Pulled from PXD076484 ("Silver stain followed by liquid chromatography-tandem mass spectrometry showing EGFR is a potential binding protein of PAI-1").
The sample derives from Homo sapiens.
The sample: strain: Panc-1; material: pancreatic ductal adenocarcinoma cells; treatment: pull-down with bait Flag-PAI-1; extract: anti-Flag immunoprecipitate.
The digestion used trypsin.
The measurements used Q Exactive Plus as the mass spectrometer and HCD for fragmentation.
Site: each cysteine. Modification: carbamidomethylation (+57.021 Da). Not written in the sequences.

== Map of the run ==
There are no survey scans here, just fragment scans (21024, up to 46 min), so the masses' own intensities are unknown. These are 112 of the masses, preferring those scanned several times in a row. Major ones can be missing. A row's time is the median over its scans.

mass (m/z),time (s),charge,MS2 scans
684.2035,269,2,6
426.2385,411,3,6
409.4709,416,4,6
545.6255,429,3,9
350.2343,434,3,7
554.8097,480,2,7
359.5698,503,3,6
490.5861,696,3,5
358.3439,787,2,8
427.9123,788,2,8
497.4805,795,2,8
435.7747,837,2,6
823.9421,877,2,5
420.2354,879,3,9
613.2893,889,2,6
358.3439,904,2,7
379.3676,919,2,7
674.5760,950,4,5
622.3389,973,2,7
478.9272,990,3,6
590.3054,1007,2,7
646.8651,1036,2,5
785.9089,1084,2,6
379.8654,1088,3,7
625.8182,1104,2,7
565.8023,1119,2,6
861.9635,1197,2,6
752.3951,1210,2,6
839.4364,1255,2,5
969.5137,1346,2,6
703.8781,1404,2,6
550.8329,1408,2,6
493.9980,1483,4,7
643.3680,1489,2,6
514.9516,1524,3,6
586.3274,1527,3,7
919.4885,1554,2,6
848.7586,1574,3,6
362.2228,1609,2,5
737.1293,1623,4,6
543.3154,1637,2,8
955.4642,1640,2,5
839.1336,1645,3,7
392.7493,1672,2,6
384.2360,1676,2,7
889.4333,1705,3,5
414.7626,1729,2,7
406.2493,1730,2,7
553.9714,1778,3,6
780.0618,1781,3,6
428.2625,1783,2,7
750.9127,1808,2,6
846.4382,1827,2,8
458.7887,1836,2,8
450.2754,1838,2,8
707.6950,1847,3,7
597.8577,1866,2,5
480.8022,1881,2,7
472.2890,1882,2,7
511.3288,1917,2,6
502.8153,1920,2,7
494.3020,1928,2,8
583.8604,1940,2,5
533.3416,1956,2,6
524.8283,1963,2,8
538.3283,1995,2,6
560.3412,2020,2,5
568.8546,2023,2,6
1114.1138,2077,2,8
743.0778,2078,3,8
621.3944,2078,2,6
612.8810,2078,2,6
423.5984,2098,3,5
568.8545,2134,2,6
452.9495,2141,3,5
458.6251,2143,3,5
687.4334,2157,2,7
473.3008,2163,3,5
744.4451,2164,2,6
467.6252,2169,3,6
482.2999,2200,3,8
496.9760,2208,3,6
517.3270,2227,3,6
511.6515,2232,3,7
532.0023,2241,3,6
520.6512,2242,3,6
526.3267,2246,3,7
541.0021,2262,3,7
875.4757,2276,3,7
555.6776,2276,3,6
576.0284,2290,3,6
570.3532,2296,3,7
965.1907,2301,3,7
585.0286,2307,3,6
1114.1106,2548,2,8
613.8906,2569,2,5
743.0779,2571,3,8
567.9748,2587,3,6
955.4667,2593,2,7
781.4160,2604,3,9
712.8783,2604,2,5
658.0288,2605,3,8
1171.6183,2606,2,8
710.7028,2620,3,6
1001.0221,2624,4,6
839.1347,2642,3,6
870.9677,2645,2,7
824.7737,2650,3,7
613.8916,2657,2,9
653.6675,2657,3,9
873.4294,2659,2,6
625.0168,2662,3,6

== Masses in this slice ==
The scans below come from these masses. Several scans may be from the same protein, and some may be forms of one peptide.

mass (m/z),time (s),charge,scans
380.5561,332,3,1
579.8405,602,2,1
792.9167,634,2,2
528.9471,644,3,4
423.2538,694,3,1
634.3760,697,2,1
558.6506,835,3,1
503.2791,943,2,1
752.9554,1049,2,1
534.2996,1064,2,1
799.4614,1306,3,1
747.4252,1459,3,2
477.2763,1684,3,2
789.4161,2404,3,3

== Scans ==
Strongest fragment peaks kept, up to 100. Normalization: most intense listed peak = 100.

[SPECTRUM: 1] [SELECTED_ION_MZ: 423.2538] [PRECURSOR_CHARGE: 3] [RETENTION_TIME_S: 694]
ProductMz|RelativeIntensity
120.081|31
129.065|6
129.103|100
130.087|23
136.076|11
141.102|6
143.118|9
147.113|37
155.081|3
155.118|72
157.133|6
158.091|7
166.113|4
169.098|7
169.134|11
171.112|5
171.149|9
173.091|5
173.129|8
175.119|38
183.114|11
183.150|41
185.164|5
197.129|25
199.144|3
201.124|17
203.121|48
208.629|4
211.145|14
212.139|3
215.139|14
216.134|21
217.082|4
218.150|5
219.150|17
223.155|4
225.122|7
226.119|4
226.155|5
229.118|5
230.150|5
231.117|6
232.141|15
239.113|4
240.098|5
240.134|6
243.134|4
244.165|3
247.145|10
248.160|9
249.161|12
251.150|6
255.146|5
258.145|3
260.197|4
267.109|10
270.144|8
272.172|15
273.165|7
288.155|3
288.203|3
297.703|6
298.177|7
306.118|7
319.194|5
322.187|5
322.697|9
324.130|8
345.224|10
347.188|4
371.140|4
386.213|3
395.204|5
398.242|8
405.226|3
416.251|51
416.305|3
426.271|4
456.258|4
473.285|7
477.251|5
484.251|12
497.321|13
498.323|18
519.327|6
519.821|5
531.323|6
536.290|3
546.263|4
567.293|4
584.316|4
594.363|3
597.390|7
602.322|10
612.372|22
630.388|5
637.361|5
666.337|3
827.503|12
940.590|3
Possible peptides: {"VMPLSKPVPATK": "99%"}
Source protein: Kinesin-like protein KIF1A (KIF1A, Q12756)
Matched peaks: y1-18 129.103, y4 416.251, a2 203.121, y1 147.113, y1-17 130.087, y6 612.372, y5-18^2+ 249.161, y8 827.503, y2 248.160, int PAT 270.144, y4-18 398.242, y6-17^2+ 298.177, y10^2+ 519.327, b2 231.117, y3 319.194, y2-18 230.150, y4^2+ 208.629, int PLSK 426.271, y6-18 594.363, y9 940.590

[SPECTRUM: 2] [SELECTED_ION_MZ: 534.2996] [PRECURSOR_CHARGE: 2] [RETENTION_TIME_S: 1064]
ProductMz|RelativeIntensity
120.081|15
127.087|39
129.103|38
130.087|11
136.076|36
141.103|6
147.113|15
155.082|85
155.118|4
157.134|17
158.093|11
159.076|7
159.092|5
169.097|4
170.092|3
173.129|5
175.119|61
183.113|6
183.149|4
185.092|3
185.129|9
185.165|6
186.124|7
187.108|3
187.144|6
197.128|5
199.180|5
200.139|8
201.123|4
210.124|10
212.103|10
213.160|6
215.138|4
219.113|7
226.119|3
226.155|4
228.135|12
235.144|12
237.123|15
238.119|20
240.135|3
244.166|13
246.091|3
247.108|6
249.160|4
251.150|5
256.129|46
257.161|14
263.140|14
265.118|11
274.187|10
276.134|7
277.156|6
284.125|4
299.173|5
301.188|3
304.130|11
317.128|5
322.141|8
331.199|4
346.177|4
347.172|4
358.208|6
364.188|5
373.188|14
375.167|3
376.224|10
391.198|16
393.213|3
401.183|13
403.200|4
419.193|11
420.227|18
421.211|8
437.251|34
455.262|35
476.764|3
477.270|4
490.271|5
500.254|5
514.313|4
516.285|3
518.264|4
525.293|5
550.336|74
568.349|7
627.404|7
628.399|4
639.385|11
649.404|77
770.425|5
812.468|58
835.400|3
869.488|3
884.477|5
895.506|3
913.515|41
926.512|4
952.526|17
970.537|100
Possible peptides: unidentified
A peptide near this m/z would explain some peaks: ALNMAIPGGPK [z=2] - y1 147.113, b2 185.129, y2 244.166, b3 299.173, y3 301.188, y4 358.208, y5 455.262, y6 568.349, y7 639.385, y8 770.425

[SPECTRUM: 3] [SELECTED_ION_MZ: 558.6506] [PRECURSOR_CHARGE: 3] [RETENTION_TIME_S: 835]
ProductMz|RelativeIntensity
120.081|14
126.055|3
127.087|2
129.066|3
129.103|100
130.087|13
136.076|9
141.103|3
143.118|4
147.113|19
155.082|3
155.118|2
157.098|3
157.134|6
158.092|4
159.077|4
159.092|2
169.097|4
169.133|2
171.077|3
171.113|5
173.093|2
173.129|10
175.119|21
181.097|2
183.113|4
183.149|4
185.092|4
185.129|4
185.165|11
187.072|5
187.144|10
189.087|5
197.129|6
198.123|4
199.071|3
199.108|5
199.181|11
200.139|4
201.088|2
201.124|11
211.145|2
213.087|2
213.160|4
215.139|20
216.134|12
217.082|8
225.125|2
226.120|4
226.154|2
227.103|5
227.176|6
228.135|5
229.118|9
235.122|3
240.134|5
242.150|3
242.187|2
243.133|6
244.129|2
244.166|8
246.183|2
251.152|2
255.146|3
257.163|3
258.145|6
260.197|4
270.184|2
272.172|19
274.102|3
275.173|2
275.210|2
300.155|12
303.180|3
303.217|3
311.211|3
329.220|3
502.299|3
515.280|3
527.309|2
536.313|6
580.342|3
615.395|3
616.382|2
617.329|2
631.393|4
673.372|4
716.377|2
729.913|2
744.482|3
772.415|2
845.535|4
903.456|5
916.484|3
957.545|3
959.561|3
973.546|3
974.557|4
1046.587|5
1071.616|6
Possible peptides: {"SKIDALSSEKLNLQK": "90%"}
Source protein: Centrosomal protein of 70 kDa (CEP70, Q8NHQ1)
Matched peaks: y1-18 129.103, y1 147.113, y1-17 130.087, b2 216.134, b5^2+ 258.145, y9 1046.587, b2-17 199.108, b2-18 198.123, y12^2+ 673.372, y4 502.299, b3-18 311.211, b3 329.220, y2-18 257.163, y10^2+ 580.342, y8 959.561, b5 515.280, y2 275.173, y13^2+ 729.913

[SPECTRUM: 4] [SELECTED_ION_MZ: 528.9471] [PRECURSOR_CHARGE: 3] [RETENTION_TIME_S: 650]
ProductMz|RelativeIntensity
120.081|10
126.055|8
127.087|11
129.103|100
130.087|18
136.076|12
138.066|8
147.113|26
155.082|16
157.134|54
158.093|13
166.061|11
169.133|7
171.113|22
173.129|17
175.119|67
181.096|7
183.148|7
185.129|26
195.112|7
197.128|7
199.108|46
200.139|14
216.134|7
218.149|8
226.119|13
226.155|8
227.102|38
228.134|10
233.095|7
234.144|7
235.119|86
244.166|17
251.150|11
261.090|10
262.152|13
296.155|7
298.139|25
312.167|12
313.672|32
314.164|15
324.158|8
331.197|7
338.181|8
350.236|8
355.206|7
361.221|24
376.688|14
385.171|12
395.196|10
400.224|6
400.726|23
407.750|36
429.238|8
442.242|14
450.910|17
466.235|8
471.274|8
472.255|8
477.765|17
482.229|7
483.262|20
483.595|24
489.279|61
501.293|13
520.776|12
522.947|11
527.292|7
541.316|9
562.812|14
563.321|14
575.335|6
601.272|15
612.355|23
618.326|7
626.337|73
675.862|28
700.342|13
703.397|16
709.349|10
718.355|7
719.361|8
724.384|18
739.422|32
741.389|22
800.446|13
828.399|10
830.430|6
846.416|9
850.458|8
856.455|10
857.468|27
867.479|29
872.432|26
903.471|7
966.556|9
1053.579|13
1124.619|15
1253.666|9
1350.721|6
Possible peptides: {"HPPEASVQIHQVSR": "99%"}
Source protein: Latent-transforming growth factor beta-binding protein 1 (LTBP1, Q14766)
Matched peaks: b2 235.119, y5 626.337, y1 175.119, y4 489.279, y5^2+ 313.672, y6 739.422, y7 867.479, y12^2+ 675.862, int PEA 298.139, y3 361.221, y13^3+ 13C 483.595, y13^3+ 483.262, y13^2+ 724.384, y12^3+ 450.910, y10 1124.619, b6-18 601.272, b3-18 314.164, y10^2+ 562.812, y2 262.152, b7-18 700.342, y1-17 158.093, y9 1053.579, int PEAS 385.171, prec-18^3+ 522.947, b8-18 828.399, int PPEA 395.196, y11 1253.666, y8 966.556, b8 846.416, int PPE 324.158, y4-18 471.274, y7-17 850.458, y4-17 472.255, y9^2+ 527.292, y11-18^2+ 618.326, b7 718.355, int PPEAS 482.229, y12 1350.721

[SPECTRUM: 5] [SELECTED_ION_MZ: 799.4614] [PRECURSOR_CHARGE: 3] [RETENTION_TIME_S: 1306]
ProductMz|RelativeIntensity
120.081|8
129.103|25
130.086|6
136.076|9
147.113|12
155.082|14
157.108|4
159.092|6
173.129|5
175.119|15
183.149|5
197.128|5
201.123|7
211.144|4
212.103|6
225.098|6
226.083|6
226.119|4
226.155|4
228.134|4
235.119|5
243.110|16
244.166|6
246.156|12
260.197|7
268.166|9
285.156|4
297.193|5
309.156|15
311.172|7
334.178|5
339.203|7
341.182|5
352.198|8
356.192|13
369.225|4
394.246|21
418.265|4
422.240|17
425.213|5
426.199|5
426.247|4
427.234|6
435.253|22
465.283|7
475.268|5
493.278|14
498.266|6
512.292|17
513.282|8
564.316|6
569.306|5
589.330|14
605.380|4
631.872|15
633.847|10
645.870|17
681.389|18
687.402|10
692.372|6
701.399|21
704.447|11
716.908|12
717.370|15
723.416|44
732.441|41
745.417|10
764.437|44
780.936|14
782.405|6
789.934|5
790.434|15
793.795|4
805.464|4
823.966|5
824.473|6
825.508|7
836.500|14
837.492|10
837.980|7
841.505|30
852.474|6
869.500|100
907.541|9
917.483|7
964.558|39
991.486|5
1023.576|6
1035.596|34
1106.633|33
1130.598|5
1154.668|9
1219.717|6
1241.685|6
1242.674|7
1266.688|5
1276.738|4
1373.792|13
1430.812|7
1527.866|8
Possible peptides: {"RITYVVHPGPGLAAGALPLSGPPR": "99%"}
Source protein: Latent-transforming growth factor beta-binding protein 1 (LTBP1, Q14766)
Matched peaks: b7 869.500, y7 723.416, y17^2+ 764.437, b6 732.441, y10 964.558, y11 1035.596, y12 1106.633, a7 841.505, b7^2+ 435.253, b13^2+ 681.389, int PGPGL 422.240, b12^2+ 645.870, b9^2+ 512.292, y1 175.119, int PGPG 309.156, b11^2+ 589.330, int PGPGLA 493.278, int PG 155.082, b16^2+ 780.936, y8 836.500, y15 1373.792, b14^2+ 716.908, a6 704.447, y15^2+ 687.402, b15^2+ 745.417, immonium Y 136.076, y9 907.541, int PGL 268.166, y5 513.282, y17 1527.866, y3-17 352.198, int LS 201.123, y16 1430.812, int PGLA 339.203, b9 1023.576, b7-17 852.474, y18-18^2+ 13C 824.473, int GPG 212.103, y13 1219.717, y18-18^2+ 823.966, int LP-28 183.149, int HP 235.119, int LS-28 173.129, b8-17^2+ 475.268, y4 426.247, y14 1276.738, y3 369.225, y1-18 157.108, int LP 211.144

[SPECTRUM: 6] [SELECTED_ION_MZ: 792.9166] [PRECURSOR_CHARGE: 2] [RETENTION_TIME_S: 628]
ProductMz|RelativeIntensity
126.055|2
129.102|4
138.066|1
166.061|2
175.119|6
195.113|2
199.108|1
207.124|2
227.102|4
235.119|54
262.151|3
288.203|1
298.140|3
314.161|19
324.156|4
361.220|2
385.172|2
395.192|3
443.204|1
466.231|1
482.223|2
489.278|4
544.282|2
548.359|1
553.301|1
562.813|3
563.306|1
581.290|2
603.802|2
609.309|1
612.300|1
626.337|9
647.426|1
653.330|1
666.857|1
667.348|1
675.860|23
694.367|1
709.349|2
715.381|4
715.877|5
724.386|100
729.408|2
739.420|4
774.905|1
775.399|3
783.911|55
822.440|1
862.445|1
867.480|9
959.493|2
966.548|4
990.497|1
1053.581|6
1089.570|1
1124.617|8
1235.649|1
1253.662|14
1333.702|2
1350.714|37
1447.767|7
Same neutral mass as scan 4, at another charge and at about the same time. The peaks in common include scan 4's y8, y9, y10, y10^2+, y11, y12, y12^2+ and y13^2+.
Possible peptides: {"HPPEASVQIHQVSR": "99%"}
Source protein: Latent-transforming growth factor beta-binding protein 1 (LTBP1, Q14766)
Matched peaks: y13^2+ 724.386, prec-18^2+ 783.911, b2 235.119, y12 1350.714, y12^2+ 675.860, b3-18 314.161, y11 1253.662, y5 626.337, y7 867.480, y10 1124.617, y13 1447.767, y9 1053.581, y1 175.119, y13-17^2+ 715.877, y6 739.420, y4 489.278, y8 966.548, y13-18^2+ 715.381, int PPE 324.156, int PE 227.102, int PEA 298.140, int PPEA 395.192, y2 262.151, y10^2+ 562.813, int PP 195.113, y3 361.220, int PPEAS 482.223, a2 207.124, b11-18^2+ 603.802, b9 959.493, int PPEASV 581.290, int PEAS 385.172, int PE-28 199.108, y12-17^2+ 667.348, int PEASVQ 612.300, y12-18^2+ 666.857, b4-18 443.204, y11-18 1235.649, y5-17 609.309

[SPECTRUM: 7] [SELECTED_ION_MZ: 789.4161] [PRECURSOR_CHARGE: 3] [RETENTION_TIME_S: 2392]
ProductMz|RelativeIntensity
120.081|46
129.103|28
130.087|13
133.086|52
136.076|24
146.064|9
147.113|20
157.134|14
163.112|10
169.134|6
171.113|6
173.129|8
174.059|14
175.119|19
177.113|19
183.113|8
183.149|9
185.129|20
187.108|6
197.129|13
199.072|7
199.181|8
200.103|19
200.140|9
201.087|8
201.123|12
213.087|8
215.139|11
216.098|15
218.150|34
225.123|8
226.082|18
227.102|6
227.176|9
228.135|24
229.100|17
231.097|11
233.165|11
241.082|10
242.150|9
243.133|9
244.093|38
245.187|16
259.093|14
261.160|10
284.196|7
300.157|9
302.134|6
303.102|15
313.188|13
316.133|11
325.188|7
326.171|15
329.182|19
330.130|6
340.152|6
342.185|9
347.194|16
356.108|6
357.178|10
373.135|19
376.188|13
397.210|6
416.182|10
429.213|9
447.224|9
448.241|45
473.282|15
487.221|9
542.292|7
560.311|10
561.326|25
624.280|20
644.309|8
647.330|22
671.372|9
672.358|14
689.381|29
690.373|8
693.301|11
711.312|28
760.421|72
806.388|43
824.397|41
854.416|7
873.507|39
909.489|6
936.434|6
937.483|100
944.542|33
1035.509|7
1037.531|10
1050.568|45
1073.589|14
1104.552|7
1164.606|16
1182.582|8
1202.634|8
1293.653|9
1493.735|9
Possible peptides: {"(+42.01)-MELAHSLLLNEEALAQITEAK": "99%"}
Source protein: HEAT repeat-containing protein 5B (HEATR5B, Q9P2D3)
Matched peaks: b8 937.483, y7 760.421, b9 1050.568, y4 448.241, b7-18 806.388, b7 824.397, y8 873.507, int NE 244.093, y2 218.150, y9 944.542, y6 689.381, y1-18 129.103, b6 711.312, y5 561.326, int LN 228.135, b11^2+ 647.330, y1 147.113, int LA 185.129, b5 624.280, y3-18 329.182, int AQ 200.103, int NEE 373.135, int NE-18 226.082, b10 1164.606, y3 347.194, int NE-28 216.098, b2 303.102, int LA-28 157.134, b1 174.059, y10 1073.589, y6-17 672.358, int EE 259.093, int LAQ 313.188, int IT-18 197.129, y1-17 130.087, y2-17 201.123, int TE 231.097, int IT 215.139, b6-18 693.301, int LNE 357.178, b3 416.182, int EE-18 241.082, y2-18 200.140, b4 487.221, b13 1493.735, int LL 227.176, int EL 243.133, a1 146.064, b11 1293.653, int QI 242.150, y6-18 671.372, int LL-28 199.181, int TE-18 213.087, y11 1202.634, int EL-18 225.123, int EA 201.087, int EEA 330.130, int TEA 302.134, a8 909.489

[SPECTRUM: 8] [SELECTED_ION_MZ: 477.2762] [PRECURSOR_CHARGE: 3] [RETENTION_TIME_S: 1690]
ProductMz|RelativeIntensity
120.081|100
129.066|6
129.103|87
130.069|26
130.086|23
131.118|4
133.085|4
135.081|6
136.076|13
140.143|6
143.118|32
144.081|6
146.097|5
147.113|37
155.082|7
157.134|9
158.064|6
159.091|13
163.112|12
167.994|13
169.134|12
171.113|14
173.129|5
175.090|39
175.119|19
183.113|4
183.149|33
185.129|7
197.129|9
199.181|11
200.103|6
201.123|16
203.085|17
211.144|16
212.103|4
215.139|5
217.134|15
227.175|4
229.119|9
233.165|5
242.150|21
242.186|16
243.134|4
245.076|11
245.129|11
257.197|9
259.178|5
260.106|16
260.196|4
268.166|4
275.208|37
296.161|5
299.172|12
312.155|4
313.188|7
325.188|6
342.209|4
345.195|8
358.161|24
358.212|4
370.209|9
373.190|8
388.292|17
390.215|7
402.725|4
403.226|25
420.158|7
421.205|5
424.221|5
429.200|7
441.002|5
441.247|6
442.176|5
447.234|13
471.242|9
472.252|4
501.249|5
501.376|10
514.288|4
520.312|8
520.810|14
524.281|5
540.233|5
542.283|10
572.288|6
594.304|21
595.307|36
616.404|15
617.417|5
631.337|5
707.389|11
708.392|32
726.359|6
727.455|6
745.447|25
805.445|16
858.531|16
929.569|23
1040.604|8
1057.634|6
Possible peptides: {"MAGLQALEDIIKK": "99%"}
Source protein: HEAT repeat-containing protein 5B (HEATR5B, Q9P2D3)
Matched peaks: y1-18 129.103, a2 175.090, y1 147.113, y2 275.208, y6 745.447, int LED 358.161, y8 929.569, y1-17 130.086, int AGL 242.150, b2 203.085, y3 388.292, b3 260.106, y7 858.531, y5 616.404, int GLQ 299.172, y4 501.376, int AGLQ 370.209, y2-18 257.197, y9-18^2+ 520.312, y9-17 1040.604, a4 345.195, b4 373.190, int LQA 313.188, int ALED 429.200, y9 1057.634, b6 572.288, b5 501.249
Probably mixed in: FPLFGGWK [z=2] - b2 245.129, b3 358.212, y3 390.215, y4 447.234, y5 594.304, y6 707.389

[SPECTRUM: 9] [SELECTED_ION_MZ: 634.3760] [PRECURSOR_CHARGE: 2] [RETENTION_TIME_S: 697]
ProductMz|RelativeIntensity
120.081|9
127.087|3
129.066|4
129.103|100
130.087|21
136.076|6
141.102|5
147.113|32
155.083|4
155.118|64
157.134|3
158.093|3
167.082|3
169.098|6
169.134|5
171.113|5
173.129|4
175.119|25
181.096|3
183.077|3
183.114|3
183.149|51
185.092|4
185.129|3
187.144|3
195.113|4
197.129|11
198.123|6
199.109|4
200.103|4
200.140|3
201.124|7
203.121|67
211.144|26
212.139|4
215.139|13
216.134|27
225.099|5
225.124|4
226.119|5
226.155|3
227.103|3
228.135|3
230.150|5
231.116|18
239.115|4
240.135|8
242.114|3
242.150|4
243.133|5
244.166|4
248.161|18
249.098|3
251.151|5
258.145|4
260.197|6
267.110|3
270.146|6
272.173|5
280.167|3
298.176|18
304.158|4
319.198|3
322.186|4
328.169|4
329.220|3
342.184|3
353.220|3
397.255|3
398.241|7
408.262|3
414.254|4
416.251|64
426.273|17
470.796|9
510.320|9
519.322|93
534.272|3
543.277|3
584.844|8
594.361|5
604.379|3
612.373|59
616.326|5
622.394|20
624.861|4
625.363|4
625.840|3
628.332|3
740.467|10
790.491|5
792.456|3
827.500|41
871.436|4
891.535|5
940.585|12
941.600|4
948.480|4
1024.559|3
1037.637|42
The same neutral mass as scan 1, in a different charge state and at about the same time. Shared peaks include scan 1's y1, y2, y3, y4, y6, y8, y9 and y10^2+.
Possible peptides: {"VMPLSKPVPATK": "99%"}
Source protein: Kinesin-like protein KIF1A (KIF1A, Q12756)
Matched peaks: y1-18 129.103, y10^2+ 519.322, a2 203.121, y4 416.251, y6 612.373, int PL-28 183.149, y10 1037.637, y8 827.500, y1 147.113, int SK 216.134, int PL 211.144, y1-17 130.087, int PLSKPV 622.394, b2 231.116, y6-17^2+ 298.176, y2 248.161, int PLSK 426.273, y9 940.585, int PV 197.129, y7 740.467, y10-18^2+ 510.320, y9^2+ 470.796, y11^2+ 584.844, y4-18 398.241, int LS 201.124, int SK-18 198.123, int PAT 270.146, int PA 169.098, y6-18 594.361, int PA-28 141.102, int PV-28 169.134, y2-18 230.150, y8^2+ 414.254, b3 328.169, int LS-28 173.129, int KP 226.155, int MPL 342.184, int LS-18 183.114, y3 319.198, int LSK 329.220

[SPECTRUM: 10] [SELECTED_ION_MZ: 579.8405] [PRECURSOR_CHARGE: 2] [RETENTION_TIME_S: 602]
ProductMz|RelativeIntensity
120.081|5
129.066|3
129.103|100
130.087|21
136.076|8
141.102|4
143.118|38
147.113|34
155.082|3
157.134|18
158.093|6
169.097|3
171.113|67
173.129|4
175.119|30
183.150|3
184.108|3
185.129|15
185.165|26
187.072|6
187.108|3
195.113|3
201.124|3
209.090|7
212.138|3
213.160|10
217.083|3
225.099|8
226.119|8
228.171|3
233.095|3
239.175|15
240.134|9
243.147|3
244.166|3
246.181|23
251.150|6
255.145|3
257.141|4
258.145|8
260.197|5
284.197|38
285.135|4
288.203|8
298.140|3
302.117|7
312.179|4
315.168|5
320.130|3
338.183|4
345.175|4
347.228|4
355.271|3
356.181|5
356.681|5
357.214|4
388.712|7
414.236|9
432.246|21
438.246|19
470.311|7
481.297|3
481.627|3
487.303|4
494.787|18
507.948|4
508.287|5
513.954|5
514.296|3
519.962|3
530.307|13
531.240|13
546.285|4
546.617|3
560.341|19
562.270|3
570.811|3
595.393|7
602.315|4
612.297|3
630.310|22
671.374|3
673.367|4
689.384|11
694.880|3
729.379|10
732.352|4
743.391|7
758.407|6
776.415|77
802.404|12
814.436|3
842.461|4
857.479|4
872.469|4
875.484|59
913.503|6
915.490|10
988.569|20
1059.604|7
Possible peptides: {"VAIVSEKGEVK": "99%"}
Source protein: Kinesin-like protein KIF1A (KIF1A, Q12756)
Matched peaks: y1-18 129.103, y7 776.415, b2 171.113, y8 875.484, b3 284.197, a2 143.118, y1 147.113, int IV-28 185.165, y2 246.181, y4 432.246, y1-17 130.087, y9 988.569, y8^2+ 438.246, y5 560.341, y9^2+ 494.787, int AI-28 157.134, int AI 185.129, y10^2+ 530.307, y6 689.384, int IV 213.160, y4-18 414.236, int EK-18 240.134, int EK 258.145, y7^2+ 388.712, y10 1059.604, b9 913.503, y7-18 758.407, int GE 187.072, int EKG 315.168, y8-18 857.479, y3-18 357.214, int SEK 345.175, int VS 187.108, y2-18 228.171, int SE 217.083, int VS-18 169.097, y6-18 671.374

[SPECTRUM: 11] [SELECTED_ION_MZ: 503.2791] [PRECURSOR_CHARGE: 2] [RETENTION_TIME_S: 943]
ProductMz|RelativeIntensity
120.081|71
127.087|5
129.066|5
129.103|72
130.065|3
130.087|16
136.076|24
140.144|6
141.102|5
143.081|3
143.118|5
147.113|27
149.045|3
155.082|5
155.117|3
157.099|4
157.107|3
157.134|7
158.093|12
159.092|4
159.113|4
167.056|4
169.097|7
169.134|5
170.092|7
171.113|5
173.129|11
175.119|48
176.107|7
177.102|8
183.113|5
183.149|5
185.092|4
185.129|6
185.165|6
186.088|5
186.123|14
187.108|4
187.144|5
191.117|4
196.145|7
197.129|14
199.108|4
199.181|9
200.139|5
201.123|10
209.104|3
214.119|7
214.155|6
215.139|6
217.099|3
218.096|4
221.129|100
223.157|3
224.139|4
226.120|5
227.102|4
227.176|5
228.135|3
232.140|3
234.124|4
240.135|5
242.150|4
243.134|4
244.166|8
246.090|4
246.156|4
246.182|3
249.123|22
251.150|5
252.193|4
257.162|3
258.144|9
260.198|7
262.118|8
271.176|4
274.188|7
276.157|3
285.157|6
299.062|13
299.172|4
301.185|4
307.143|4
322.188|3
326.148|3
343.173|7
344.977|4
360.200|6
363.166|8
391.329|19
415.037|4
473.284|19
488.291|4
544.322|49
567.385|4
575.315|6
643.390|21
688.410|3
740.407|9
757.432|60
Possible peptides: {"TFNVALNAR": "99%"}
Source protein: Latent-transforming growth factor beta-binding protein 1 (LTBP1, Q14766)
Matched peaks: a2 221.129, immonium F 120.081, y7 757.432, y5 544.322, y1 175.119, b2 249.123, y6 643.390, y4 473.284, int NV-28 186.123, y1-17 158.093, y7-17 740.407, b3 363.166, int FN 262.118, int NV 214.119, int AL-28 157.134, y3-17 343.173, int AL 185.129, int NVA 285.157, y3 360.200, int VA 171.113, int NA 186.088, int LN-28 200.139, int VA-28 143.118, int ALN 299.172, int FN-28 234.124, y2 246.156, int LN 228.135

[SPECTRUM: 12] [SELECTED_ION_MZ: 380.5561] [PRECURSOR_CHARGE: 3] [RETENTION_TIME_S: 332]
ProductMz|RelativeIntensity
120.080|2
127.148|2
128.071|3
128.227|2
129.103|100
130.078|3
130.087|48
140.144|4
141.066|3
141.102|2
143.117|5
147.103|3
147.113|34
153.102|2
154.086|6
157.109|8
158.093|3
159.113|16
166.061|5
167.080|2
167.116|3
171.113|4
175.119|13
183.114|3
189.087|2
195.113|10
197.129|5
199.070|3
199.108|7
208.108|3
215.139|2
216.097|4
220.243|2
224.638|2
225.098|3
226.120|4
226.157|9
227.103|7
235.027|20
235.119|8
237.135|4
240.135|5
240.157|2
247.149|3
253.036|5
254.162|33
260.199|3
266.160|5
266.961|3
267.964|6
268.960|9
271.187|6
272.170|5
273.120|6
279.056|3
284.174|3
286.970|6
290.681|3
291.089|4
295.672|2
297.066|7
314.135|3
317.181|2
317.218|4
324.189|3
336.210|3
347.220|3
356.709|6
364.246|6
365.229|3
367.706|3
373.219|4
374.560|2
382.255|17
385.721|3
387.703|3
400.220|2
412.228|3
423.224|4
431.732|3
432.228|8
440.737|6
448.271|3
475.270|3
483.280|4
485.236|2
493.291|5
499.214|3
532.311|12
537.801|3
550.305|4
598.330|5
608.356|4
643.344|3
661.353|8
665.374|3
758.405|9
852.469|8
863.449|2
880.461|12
Possible peptides: {"RPKPESQGIK": "99%"}
Source protein: Zinc finger protein 281 (ZNF281, Q9Y2X9)
Matched peaks: y1-18 129.103, y1-17 130.087, y1 147.113, b2 254.162, b3 382.255, y3^2+ 159.113, b8 880.461, y5 532.311, y7 758.405, a8 852.469, y6 661.353, b8-17^2+ 432.228, b8^2+ 440.737, int SQG 273.120, b3-18 364.246, y3 317.218, b5 608.356, y9-18^2+ 483.280, b2-17 237.135, b7^2+ 412.228, y2 260.199, b3-17 365.229, b8-18^2+ 431.732, int PESQG 499.214, y6-18 643.344, int PES 314.135, b5-18^2+ 295.672, b8-17 863.449, b4^2+ 240.157

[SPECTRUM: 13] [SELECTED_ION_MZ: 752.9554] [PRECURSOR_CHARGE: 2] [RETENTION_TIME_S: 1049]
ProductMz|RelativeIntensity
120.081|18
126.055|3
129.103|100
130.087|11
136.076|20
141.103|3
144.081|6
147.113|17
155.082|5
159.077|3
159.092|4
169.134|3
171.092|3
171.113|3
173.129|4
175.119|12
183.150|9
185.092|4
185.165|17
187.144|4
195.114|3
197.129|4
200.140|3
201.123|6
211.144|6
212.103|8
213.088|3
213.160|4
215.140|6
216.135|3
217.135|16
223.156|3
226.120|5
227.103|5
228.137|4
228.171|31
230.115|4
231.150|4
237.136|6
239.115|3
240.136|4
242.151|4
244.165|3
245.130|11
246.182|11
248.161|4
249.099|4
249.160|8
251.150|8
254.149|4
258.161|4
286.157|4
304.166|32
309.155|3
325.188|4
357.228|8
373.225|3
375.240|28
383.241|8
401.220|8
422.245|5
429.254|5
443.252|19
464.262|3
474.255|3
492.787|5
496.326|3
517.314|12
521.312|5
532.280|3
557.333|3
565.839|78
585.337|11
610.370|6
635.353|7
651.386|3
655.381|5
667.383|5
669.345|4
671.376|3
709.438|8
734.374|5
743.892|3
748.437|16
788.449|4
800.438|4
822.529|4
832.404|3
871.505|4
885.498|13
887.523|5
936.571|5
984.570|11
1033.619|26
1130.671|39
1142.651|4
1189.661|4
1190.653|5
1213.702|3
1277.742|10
Possible peptides: {"VKFPPNIVNIHVK": "99%"}
Source protein: Latent-transforming growth factor beta-binding protein 1 (LTBP1, Q14766)
Matched peaks: y1-18 129.103, y10^2+ 565.839, y10 1130.671, b2 228.171, b3 375.240, y9 1033.619, immonium F 120.081, y1 147.113, y9^2+ 517.314, y1-17 130.087, y2 246.182, y11 1277.742, y3 383.241, b3-18 357.228, y6 709.438, int PPNIVN 635.353, y5 610.370, b2-17 211.144, y8 936.571, int PPNIV 521.312, int PNI 325.188, y7 822.529, int PPN 309.155, y4 496.326, int PNIVNI 651.386, int VNIH 464.262, int KFP 373.225

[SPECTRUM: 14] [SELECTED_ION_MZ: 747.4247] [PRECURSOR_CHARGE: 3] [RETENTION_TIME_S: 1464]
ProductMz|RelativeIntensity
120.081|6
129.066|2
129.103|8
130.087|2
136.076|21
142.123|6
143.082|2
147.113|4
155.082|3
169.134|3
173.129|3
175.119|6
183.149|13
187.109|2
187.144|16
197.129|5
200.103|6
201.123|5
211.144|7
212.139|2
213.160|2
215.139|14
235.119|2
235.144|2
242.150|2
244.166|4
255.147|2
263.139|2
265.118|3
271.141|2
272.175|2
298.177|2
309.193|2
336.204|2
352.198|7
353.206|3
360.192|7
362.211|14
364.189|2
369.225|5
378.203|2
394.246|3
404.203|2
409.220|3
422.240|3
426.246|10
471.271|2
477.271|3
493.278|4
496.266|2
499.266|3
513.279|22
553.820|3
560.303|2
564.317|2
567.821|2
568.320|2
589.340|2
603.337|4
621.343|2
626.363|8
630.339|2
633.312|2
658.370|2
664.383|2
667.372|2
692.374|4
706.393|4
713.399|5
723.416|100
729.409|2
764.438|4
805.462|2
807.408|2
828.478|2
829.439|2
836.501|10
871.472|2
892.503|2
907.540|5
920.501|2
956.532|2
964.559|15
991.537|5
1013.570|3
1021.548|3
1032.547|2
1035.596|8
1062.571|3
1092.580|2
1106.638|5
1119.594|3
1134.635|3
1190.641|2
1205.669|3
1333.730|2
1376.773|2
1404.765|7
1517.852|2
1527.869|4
Against scan 5, this peptide measures about 156.11 Da lighter. Recurring here: scan 5's y7, y8, y9, y10, y11, y12, y17 and y17^2+. Shifted by that mass, divided by the ion's charge: scan 5's b7 to 713.399 (b6 here), b12^2+ to 567.821 (b11^2+ here), b13^2+ to 603.337 (b12^2+ here), b15^2+ to 667.372 (b14^2+ here).
Possible peptides: {"ITYVVHPGPGLAAGALPLSGPPR": "99%"}
Source protein: Latent-transforming growth factor beta-binding protein 1 (LTBP1, Q14766)
Matched peaks: y7 723.416, y5 513.279, immonium Y 136.076, a2 187.144, y10 964.559, y7^2+ 362.211, b2 215.139, int LP-28 183.149, y8 836.501, y4 426.246, y11 1035.596, y6 626.363, int LP 211.144, b15 1404.765, y3-17 352.198, b3-18 360.192, int AAG 200.103, y1 175.119, y3 369.225, y9 907.540, b6 713.399, b2-18 197.129, y12 1106.638, int LS 201.123, y17 1527.869, y7-17 706.393, y17^2+ 764.438, b12^2+ 603.337, int PGPGLA 493.278, b4 477.271, b11 1134.635, int PG 155.082, y7-18^2+ 353.206, int YVVH 499.266, int TY 265.118, int PGPGL 422.240, b10 1021.548, b12 1205.669, y21^2+ 1013.570, int LS-28 173.129, y12^2+ 553.820, y4-17 409.220, int AA 143.082, int TYV 364.189, b3 378.203, b16 1517.852, int HP 235.119, b14^2+ 667.372, int VVH 336.204, b14 1333.730, int GLA 242.150, a15 1376.773, int AG 129.066, int PLS 298.177, y2 272.175, int YV-28 235.144, int YV 263.139, b11^2+ 13C 568.320, y2-17 255.147, b11^2+ 567.821, int AAGA 271.141

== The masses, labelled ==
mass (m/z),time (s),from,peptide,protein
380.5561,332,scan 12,RPKPESQGIK,ZNF281
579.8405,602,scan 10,VAIVSEKGEVK,KIF1A
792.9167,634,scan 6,HPPEASVQIHQVSR,LTBP1
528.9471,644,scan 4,HPPEASVQIHQVSR,LTBP1
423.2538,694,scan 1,VMPLSKPVPATK,KIF1A
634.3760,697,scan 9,VMPLSKPVPATK,KIF1A
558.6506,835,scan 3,SKIDALSSEKLNLQK,CEP70
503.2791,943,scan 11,TFNVALNAR,LTBP1
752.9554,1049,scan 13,VKFPPNIVNIHVK,LTBP1
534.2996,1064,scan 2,unknown,-
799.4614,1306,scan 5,RITYVVHPGPGLAAGALPLSGPPR,LTBP1
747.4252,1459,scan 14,ITYVVHPGPGLAAGALPLSGPPR,LTBP1
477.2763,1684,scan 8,MAGLQALEDIIKK,HEATR5B
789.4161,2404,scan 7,(+42.01)-MELAHSLLLNEEALAQITEAK,HEATR5B

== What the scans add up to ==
- Scans 1, 9 and 10: 2 peptides of Kinesin-like protein KIF1A (KIF1A, Q12756). These scans cover residues 870-880 and 1106-1117 of its 1690 residues.
- Scans 4, 5, 6, 11, 13 and 14: 5 peptides of Latent-transforming growth factor beta-binding protein 1 (LTBP1, Q14766). These scans cover residues 27-50, 53-61 and 476-502 of its 1721 residues.
- Scans 7 and 8: 2 peptides of HEAT repeat-containing protein 5B (HEATR5B, Q9P2D3). These scans cover residues 1-21 and 1312-1324 of its 2071 residues.